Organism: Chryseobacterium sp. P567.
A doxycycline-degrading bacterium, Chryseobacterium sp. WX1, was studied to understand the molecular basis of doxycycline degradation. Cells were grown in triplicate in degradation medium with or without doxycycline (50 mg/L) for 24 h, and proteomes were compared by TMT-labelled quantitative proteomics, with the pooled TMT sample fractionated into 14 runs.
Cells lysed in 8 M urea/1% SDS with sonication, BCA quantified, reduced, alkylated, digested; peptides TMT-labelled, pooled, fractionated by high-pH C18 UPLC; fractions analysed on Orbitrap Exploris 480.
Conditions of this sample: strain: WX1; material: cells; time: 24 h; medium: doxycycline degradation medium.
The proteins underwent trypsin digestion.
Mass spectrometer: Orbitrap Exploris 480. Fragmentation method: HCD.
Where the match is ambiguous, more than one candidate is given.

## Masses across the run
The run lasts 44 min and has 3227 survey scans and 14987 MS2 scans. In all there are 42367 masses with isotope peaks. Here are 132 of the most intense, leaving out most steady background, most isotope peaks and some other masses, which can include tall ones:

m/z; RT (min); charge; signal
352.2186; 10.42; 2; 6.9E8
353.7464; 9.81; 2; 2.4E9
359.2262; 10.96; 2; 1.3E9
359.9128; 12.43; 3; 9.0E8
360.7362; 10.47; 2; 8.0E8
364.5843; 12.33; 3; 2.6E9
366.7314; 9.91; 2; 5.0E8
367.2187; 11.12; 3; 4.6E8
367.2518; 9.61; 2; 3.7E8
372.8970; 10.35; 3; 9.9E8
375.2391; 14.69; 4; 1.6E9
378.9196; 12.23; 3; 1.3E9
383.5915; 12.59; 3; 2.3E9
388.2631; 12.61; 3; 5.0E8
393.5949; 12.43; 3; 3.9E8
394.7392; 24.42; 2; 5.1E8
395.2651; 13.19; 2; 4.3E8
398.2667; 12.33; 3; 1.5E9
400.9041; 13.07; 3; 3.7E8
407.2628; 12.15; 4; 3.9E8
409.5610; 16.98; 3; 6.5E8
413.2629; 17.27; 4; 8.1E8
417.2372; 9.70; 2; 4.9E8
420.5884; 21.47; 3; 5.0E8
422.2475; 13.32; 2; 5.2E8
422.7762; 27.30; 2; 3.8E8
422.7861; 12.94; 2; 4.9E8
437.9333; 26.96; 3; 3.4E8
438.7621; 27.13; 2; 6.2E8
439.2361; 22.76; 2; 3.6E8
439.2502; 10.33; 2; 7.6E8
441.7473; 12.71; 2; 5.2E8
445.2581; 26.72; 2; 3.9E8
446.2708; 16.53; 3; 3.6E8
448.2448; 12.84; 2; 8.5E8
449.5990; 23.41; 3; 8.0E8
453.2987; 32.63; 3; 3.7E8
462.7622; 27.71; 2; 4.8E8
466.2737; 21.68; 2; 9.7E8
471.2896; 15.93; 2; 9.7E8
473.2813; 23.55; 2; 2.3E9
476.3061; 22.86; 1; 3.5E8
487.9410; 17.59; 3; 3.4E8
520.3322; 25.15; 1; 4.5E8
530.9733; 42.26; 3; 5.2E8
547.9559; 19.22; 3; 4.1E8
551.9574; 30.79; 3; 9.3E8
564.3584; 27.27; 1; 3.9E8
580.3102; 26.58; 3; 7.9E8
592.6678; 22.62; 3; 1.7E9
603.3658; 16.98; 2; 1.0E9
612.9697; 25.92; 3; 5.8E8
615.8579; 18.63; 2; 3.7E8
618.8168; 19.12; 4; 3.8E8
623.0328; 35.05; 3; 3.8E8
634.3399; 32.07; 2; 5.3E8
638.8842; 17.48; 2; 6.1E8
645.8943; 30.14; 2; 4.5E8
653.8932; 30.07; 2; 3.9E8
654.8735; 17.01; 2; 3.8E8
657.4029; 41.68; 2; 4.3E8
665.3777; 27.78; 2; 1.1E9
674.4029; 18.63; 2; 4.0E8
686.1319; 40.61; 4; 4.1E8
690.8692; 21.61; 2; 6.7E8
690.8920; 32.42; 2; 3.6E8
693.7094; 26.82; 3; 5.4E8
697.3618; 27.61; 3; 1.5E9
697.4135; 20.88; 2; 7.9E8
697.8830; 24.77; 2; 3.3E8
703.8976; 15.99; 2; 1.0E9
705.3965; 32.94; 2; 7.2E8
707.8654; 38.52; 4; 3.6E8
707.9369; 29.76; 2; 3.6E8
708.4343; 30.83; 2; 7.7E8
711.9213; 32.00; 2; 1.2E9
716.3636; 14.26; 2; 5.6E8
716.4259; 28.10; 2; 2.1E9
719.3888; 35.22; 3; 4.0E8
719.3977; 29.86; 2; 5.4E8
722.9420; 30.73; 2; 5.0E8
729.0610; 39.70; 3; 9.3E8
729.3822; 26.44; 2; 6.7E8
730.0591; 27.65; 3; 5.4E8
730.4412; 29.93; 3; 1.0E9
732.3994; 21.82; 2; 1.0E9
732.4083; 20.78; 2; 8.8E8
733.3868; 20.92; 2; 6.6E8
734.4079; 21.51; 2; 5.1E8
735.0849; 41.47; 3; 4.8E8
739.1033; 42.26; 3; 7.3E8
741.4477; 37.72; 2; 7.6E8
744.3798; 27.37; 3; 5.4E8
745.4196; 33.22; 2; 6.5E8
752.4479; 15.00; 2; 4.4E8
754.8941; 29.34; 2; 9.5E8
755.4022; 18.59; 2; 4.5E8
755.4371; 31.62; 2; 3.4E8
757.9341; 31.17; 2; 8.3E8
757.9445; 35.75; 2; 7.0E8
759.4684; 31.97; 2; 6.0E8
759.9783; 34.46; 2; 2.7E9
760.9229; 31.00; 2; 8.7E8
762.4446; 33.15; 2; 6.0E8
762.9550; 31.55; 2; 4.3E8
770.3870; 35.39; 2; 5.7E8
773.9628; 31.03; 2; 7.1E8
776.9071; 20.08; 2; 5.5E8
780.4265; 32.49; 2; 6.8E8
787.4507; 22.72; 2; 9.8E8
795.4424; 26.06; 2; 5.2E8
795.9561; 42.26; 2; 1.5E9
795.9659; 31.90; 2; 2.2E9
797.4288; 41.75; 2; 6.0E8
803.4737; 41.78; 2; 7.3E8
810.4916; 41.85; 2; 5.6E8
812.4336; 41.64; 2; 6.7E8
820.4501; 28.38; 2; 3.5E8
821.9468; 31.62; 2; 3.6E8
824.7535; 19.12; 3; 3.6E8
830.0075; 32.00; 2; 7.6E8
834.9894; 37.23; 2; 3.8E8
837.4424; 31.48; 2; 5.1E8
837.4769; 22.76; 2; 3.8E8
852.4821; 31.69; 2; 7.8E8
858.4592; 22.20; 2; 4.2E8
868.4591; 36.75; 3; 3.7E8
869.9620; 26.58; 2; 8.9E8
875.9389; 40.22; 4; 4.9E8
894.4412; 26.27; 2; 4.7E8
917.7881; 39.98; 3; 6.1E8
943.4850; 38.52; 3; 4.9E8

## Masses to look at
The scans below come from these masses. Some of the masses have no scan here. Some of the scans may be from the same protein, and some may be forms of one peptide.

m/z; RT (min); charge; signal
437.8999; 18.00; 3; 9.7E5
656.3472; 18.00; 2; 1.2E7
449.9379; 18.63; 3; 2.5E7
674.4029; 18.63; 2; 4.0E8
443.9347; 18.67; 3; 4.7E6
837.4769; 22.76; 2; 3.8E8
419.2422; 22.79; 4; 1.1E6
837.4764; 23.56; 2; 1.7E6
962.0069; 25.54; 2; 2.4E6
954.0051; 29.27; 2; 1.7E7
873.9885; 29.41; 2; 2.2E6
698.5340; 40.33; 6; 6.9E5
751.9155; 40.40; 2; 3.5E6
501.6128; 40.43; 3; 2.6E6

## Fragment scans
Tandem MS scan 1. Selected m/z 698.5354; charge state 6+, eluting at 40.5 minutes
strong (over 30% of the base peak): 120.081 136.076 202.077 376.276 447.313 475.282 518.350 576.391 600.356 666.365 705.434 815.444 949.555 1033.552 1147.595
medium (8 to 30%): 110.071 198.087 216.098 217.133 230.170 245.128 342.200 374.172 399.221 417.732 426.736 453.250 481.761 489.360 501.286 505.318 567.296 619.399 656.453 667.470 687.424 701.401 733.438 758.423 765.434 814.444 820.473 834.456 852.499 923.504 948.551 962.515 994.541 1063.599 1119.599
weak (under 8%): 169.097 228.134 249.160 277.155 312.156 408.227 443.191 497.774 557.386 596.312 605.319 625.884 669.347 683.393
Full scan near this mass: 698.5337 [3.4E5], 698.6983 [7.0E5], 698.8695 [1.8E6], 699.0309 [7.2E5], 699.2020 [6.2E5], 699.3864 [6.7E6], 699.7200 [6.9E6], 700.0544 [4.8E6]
Interpreted peaks: Y immonium at 136.076 | internal SAG-18 at 198.087 | internal SAG at 216.098 | intact tag at 230.170 | y1 at 376.276 | internal DGIL at 399.221 | y2 at 447.313 | y3 at 518.350 | b3 at 567.296 | y4 at 619.399 | b4 at 666.365 | y5 at 733.438 | b5 at 765.434 | y6 at 820.473 | b6-18 at 834.456 | b7 at 923.504 | b8 at 994.541 | y20(2+) at 1147.595
Proposed peptides:
- [TMT6plex]-YSSVVSAAQSAGISNLQVQEQDGILYVSGNASNTAAK[TMT6plex] (good)
Probably mixed in: [TMT6plex]-AEAVTNFANPFESIK[TMT6plex] [z=3] - y2 at 489.360 | b3 at 501.286 | y3 at 576.391 | b4 at 600.356 | b5 at 701.401 | y4 at 705.434 | b6 at 815.444 | y5 at 852.499 | y6 at 949.555 | b7 at 962.515 | b8 at 1033.552 | y7 at 1063.599

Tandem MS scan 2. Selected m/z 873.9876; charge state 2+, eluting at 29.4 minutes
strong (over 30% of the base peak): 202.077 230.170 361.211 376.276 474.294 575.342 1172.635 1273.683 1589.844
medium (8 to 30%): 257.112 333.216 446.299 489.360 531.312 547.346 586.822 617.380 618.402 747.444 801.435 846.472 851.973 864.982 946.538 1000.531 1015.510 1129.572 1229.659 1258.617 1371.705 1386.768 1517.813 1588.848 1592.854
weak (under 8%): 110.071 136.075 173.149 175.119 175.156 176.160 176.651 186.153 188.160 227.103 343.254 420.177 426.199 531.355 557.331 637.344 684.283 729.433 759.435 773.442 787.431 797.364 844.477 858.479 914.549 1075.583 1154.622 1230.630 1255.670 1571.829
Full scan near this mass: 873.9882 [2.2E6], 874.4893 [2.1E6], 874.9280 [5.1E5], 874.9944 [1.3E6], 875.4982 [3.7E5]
Interpreted peaks: internal PE at 227.103 | intact tag at 230.170 | a1 at 333.216 | b1 at 361.211 | y1 at 376.276 | internal PEAQ at 426.199 | a2 at 446.299 | b2 at 474.294 | y2 at 489.360 | a3 at 547.346 | b3-18 at 557.331 | b3 at 575.342 | y8(2+) at 586.822 | y3 at 618.402 | y9(2+) at 637.344 | internal PEAQEE at 684.283 | y4-18 at 729.433 | y4 at 747.444 | a5 at 773.442 | b5 at 801.435 | y5-17 at 858.479 | precursor-18(2+) at 864.982 | y6 at 946.538 | b7 at 1000.531 | y7 at 1075.583 | b8 at 1129.572 | y8-18 at 1154.622 | y8 at 1172.635 | a9 at 1230.630 | y9-18 at 1255.670 | b9 at 1258.617 | y9 at 1273.683 | b10 at 1371.705 | y10 at 1386.768
Proposed peptides:
- [TMT6plex]-MITPEAQEEIK[TMT6plex] (firm)

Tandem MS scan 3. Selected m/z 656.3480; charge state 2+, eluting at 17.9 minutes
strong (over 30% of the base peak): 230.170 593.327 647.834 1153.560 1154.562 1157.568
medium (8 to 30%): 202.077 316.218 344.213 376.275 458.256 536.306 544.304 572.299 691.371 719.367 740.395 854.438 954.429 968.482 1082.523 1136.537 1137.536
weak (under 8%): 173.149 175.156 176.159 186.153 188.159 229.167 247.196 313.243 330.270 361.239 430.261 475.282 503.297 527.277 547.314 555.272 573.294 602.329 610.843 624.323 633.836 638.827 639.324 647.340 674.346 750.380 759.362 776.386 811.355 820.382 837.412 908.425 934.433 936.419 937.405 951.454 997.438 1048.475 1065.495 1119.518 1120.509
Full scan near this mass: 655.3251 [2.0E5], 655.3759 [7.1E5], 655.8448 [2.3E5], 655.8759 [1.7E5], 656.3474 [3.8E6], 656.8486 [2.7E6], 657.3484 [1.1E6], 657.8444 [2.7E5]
Interpreted peaks: intact tag at 230.170 | a1 at 316.218 | b1 at 344.213 | y1 at 376.275 | a2 at 430.261 | b2 at 458.256 | y2 at 536.306 | a3 at 544.304 | b3-17 at 555.272 | b3 at 572.299 | y3 at 593.327 | precursor-18(2+) at 647.340 | precursor-17(2+) at 647.834 | a4 at 691.371 | b4 at 719.367 | y4 at 740.395 | b5-17 at 759.362 | b5 at 776.386 | y5-17 at 837.412 | y5 at 854.438 | a6 at 908.425 | b6 at 936.419 | y6-17 at 951.454 | y6 at 968.482
Proposed peptides:
- [TMT6plex]-NNNFGC[Carbamidomethyl]K[TMT6plex] (firm)

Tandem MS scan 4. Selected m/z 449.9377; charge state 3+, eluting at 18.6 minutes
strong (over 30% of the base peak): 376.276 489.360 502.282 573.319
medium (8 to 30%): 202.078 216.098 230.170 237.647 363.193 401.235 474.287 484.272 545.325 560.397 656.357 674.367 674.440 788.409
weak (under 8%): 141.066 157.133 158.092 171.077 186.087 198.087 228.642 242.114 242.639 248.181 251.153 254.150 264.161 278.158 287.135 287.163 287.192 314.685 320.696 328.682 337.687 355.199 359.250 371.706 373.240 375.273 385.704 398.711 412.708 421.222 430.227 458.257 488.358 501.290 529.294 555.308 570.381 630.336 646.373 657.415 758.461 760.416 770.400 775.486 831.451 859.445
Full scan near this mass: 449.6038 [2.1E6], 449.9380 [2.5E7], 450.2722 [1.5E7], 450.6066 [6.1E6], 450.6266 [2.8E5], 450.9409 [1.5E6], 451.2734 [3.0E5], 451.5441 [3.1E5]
Interpreted peaks: internal NA-28 at 158.092 | internal NA at 186.087 | internal NT-18 at 198.087 | internal NT at 216.098 | intact tag at 230.170 | internal NTA at 287.135 | b1 at 287.192 | y1-17 at 359.250 | a2 at 373.240 | y1 at 376.276 | b2 at 401.235 | y7(2+) at 474.287 | b3-18 at 484.272 | y2 at 489.360 | b3 at 502.282 | a4 at 545.325 | b4-18 at 555.308 | y3 at 560.397 | b4 at 573.319 | a5 at 646.373 | b5-18 at 656.357 | y4-17 at 657.415 | b5 at 674.367 | y4 at 674.440 | y5-17 at 758.461 | a6 at 760.416 | b6-18 at 770.400 | y5 at 775.486 | b6 at 788.409 | a7 at 831.451 | b7 at 859.445
Proposed peptides:
- [TMT6plex]-GNTATNALK[TMT6plex] (firm)

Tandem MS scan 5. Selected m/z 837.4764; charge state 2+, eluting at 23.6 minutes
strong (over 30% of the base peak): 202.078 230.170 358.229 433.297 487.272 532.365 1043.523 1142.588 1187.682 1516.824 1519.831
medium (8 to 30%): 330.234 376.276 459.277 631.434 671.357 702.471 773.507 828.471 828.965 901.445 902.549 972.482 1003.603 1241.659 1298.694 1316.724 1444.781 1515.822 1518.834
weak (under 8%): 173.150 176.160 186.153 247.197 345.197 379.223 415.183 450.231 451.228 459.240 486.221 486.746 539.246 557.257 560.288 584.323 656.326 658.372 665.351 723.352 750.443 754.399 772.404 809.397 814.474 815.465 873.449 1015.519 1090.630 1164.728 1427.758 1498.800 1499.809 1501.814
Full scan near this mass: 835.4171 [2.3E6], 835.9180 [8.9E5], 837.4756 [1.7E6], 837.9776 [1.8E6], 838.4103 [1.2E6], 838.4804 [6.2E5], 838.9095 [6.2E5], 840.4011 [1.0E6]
Interpreted peaks: intact tag at 230.170 | a1 at 330.234 | b1 at 358.229 | y1 at 376.276 | internal EPST at 415.183 | y2 at 433.297 | a2 at 459.277 | internal PSTEA at 486.221 | b2 at 487.272 | y3 at 532.365 | internal PSTEAA at 557.257 | b3 at 584.323 | y4 at 631.434 | b4 at 671.357 | y5 at 702.471 | b5-18 at 754.399 | b5 at 772.404 | y6 at 773.507 | precursor-18(2+) at 828.471 | precursor-17(2+) at 828.965 | a6 at 873.449 | b6 at 901.445 | y7 at 902.549 | b7 at 972.482 | y8 at 1003.603 | a8 at 1015.519 | b8 at 1043.523 | y9 at 1090.630 | b9 at 1142.588 | y10 at 1187.682 | b10 at 1241.659 | y11 at 1316.724
Proposed peptides:
- [TMT6plex]-QEPSTEAAVVGK[TMT6plex] (firm)

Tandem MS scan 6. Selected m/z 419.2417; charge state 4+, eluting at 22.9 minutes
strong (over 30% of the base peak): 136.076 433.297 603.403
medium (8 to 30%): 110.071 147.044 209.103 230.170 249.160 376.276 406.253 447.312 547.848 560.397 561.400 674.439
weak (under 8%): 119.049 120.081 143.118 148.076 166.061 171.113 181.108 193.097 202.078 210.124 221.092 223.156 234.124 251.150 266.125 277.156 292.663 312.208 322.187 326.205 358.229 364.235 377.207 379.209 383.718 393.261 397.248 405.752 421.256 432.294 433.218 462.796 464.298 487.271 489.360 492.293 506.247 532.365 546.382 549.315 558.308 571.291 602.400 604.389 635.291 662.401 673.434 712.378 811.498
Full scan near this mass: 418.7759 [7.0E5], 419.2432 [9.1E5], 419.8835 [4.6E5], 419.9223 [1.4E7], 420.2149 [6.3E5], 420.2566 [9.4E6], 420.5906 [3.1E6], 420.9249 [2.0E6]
The same neutral mass as scan 5, at another charge. The peaks in common include scan 5's b1, b2, y1, y2 and y3.
Interpreted peaks: intact tag at 230.170 | b1 at 358.229 | y1 at 376.276 | y2 at 433.297 | b2 at 487.271 | y3 at 532.365
Proposed peptides:
- [TMT6plex]-QEPSTEAAVVGK[TMT6plex] (good)

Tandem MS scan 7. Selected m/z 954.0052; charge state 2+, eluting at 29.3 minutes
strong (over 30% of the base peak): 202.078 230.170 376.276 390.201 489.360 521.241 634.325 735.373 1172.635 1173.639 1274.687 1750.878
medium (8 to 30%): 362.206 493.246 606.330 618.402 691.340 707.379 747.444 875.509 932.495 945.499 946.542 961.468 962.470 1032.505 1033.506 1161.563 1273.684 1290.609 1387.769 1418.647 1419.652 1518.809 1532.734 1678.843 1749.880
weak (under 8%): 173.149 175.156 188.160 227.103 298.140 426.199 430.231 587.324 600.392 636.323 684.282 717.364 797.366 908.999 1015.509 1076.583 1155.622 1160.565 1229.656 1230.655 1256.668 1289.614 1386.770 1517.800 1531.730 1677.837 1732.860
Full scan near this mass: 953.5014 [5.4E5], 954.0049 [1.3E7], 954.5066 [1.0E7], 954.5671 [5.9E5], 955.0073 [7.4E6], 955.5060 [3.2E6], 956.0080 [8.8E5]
Compared with scan 2, the neutral mass is about 160.04 Da heavier. Recurring here: that scan's y1, y2, y3, y4, y6, y8, y9 and y10. Moved by the same mass: scan 2's b1 to 521.241 (b2 here), b2 to 634.325 (b3 here), b3 to 735.373 (b4 here), b5 to 961.468 (b6 here), b7 to 1160.565 (b8 here).
Interpreted peaks: internal PE at 227.103 | intact tag at 230.170 | internal PEA at 298.140 | a1 at 362.206 | y1 at 376.276 | b1 at 390.201 | internal PEAQ at 426.199 | y2 at 489.360 | a2 at 493.246 | b2 at 521.241 | y3-18 at 600.392 | a3 at 606.330 | y3 at 618.402 | b3 at 634.325 | internal PEAQEE at 684.282 | a4 at 707.379 | b4-18 at 717.364 | b4 at 735.373 | y4 at 747.444 | y5 at 875.509 | precursor-17(2+) at 945.499 | y6 at 946.542 | b6 at 961.468 | b6 13C at 962.470 | b7 at 1032.505 | b7 13C at 1033.506 | b8 at 1160.565 | y8 at 1172.635 | y8 13C at 1173.639 | y9-17 at 1256.668 | y9 at 1273.684 | y9 13C at 1274.687 | b9 at 1289.614 | b9 13C at 1290.609 | y10 at 1386.770 | b10 at 1418.647 | y11 at 1517.800 | b11 at 1531.730
Proposed peptides:
- [TMT6plex]-C[Carbamidomethyl]MITPEAQEEIK[TMT6plex] (firm)

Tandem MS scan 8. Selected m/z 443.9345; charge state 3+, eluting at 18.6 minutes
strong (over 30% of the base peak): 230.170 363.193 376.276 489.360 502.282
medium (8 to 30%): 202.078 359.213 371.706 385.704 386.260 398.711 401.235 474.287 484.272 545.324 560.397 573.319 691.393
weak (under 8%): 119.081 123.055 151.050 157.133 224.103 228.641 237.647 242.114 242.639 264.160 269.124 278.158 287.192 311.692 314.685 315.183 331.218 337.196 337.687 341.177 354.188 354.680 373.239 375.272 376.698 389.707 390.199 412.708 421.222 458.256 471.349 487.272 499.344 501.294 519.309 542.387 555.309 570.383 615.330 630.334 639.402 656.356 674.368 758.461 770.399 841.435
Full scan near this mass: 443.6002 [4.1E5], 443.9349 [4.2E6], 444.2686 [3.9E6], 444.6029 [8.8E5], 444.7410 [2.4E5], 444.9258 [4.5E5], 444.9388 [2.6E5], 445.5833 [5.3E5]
Interpreted peaks: none made
Proposed peptides: unknown

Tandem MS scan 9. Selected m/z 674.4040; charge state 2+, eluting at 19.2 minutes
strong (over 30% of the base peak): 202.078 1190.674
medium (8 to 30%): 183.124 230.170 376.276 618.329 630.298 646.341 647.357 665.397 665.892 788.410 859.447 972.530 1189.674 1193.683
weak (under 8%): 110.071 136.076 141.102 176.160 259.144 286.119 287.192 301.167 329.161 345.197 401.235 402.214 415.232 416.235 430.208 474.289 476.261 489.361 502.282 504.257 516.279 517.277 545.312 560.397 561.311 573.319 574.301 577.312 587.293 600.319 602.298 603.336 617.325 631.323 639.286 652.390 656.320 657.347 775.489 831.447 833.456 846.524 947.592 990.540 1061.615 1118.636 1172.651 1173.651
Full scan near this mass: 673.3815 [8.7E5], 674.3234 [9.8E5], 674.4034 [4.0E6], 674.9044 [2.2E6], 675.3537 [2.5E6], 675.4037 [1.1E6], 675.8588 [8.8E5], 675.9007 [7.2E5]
The same neutral mass as scan 4, in a different charge state. Recurring here: that scan's b4, b6, b7, y1, y2, y3, y5 and y7(2+).
Interpreted peaks: intact tag at 230.170 | b1 at 287.192 | y1 at 376.276 | b2 at 401.235 | y7(2+) at 474.289 | y2 at 489.361 | b3 at 502.282 | y3 at 560.397 | b4 at 573.319 | b5-17 at 657.347 | precursor-18(2+) at 665.397 | precursor-17(2+) at 665.892 | y5 at 775.489 | b6 at 788.410 | a7 at 831.447 | y6 at 846.524 | b7 at 859.447 | b8 at 972.530 | y8 at 1061.615
Proposed peptides:
- [TMT6plex]-GNTATNALK[TMT6plex] (firm)

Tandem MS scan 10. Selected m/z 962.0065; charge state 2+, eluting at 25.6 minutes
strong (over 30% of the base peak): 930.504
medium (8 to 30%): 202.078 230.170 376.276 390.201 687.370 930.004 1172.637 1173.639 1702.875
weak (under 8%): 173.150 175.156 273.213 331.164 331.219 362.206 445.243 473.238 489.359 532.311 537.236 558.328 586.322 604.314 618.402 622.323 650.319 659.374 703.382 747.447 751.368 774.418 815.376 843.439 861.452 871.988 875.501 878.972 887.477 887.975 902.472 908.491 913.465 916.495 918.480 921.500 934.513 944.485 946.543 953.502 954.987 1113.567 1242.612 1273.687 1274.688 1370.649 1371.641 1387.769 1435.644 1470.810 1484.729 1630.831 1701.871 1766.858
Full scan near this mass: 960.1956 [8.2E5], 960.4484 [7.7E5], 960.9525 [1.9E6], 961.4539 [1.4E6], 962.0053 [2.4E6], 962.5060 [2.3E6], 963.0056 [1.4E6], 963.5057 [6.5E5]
Compared with scan 7, the neutral mass is about 16.00 Da heavier. The peaks in common include scan 7's y1, y2, y3, y4, y5, y6, y8 and y9. Shifted by that mass: scan 7's b2 to 537.236, b3 to 650.319, b4 to 751.368.
Interpreted peaks: intact tag at 230.170 | a1 at 362.206 | y1 at 376.276 | b1 at 390.201 | b2-64 at 473.238 | y2 at 489.359 | b2 at 537.236 | b3-64 at 586.322 | y3 at 618.402 | a3 at 622.323 | b3 at 650.319 | b4-64 at 687.370 | y4 at 747.447 | b4 at 751.368 | y5 at 875.501 | b6-64 at 913.465 | precursor-64(2+) at 930.004 | y6 at 946.543 | y8 at 1172.637 | y8 13C at 1173.639 | y9 at 1273.687 | b10-64 at 1370.649 | b10-64 13C at 1371.641
Proposed peptides:
- [TMT6plex]-C[Carbamidomethyl]M[Oxidation]ITPEAQEEIK[TMT6plex] (firm)

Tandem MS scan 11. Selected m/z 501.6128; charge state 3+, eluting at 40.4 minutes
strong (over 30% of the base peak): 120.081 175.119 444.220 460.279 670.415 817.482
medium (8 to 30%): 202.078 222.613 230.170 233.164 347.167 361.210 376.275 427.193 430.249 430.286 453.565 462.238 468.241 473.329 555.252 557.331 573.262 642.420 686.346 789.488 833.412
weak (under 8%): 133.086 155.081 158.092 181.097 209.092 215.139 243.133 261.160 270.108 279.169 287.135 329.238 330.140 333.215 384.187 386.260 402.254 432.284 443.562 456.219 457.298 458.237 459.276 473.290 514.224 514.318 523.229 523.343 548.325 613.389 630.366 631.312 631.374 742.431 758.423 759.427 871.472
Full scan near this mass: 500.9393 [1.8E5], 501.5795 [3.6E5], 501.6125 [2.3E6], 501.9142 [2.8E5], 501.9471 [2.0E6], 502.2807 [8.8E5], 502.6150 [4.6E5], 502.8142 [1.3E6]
Interpreted peaks: F immonium at 120.081 | internal PG at 155.081 | y1-17 at 158.092 | y1 at 175.119 | internal IE-28 at 215.139 | y4(2+) at 222.613 | intact tag at 230.170 | internal LF-28 at 233.164 | internal IE at 243.133 | internal LF at 261.160 | internal PGD at 270.108 | y5(2+) at 287.135 | y3-17 at 330.140 | a1 at 333.215 | y3 at 347.167 | b1 at 361.210 | y4-17 at 427.193 | a2 at 432.284 | y4 at 444.220 | b2 at 460.279 | y5-18 at 555.252 | b3 at 557.331 | y5 at 573.262 | a4 at 642.420 | b4 at 670.415 | y6 at 686.346 | a5 at 789.488 | b5 at 817.482 | y7 at 833.412
Proposed peptides:
- [TMT6plex]-MVPLFIEPGDR (firm)

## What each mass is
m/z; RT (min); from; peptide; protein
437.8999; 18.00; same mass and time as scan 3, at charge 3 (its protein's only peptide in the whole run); [TMT6plex]-NNNFGC[Carbamidomethyl]K[TMT6plex]; Nucleotidyltransferase family protein (A0AAD1DWH6) (rests on one peptide)
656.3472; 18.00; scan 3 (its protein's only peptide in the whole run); [TMT6plex]-NNNFGC[Carbamidomethyl]K[TMT6plex]; Nucleotidyltransferase family protein (A0AAD1DWH6) (rests on one peptide)
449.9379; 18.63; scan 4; [TMT6plex]-GNTATNALK[TMT6plex]; efp
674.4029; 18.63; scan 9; [TMT6plex]-GNTATNALK[TMT6plex]; efp
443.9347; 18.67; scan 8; not assigned; -
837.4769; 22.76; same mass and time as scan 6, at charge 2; [TMT6plex]-QEPSTEAAVVGK[TMT6plex]; SH3 domain-containing protein (A0A411DJK0)
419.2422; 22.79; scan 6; [TMT6plex]-QEPSTEAAVVGK[TMT6plex]; SH3 domain-containing protein (A0A411DJK0)
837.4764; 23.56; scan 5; [TMT6plex]-QEPSTEAAVVGK[TMT6plex]; SH3 domain-containing protein (A0A411DJK0)
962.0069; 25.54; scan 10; [TMT6plex]-C[Carbamidomethyl]M[Oxidation]ITPEAQEEIK[TMT6plex]; Bifunctional aconitate hydratase 2/2-methylisocitrate dehydratase (A0A411DP37)
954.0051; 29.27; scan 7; [TMT6plex]-C[Carbamidomethyl]MITPEAQEEIK[TMT6plex]; Bifunctional aconitate hydratase 2/2-methylisocitrate dehydratase (A0A411DP37)
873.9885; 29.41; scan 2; [TMT6plex]-MITPEAQEEIK[TMT6plex]; Bifunctional aconitate hydratase 2/2-methylisocitrate dehydratase (A0A411DP37)
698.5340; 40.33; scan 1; [TMT6plex]-YSSVVSAAQSAGISNLQVQEQDGILYVSGNASNTAAK[TMT6plex]; SH3 domain-containing protein (A0A411DJK0)
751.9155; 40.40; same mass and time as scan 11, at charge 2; [TMT6plex]-MVPLFIEPGDR; efp
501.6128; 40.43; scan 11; [TMT6plex]-MVPLFIEPGDR; efp

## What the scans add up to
- Scans 1, 5 and 6: 2 peptides of SH3 domain-containing protein (EU348_04815, A0A411DJK0, Chryseobacterium indologenes). These scans cover residues 8-44 and 91-102 of its 139 residues.
- Scans 2, 7 and 10: 2 peptides of Bifunctional aconitate hydratase 2/2-methylisocitrate dehydratase (EU348_13130, A0A411DP37, Chryseobacterium indologenes). These scans cover residues 207-218 of its 927 residues.
- Scans 4, 9 and 11: 2 peptides of Elongation factor P (efp, A0A1Z3W3X7, Chryseobacterium indologenes). These scans cover residues 143-151 and 162-172 of its 188 residues.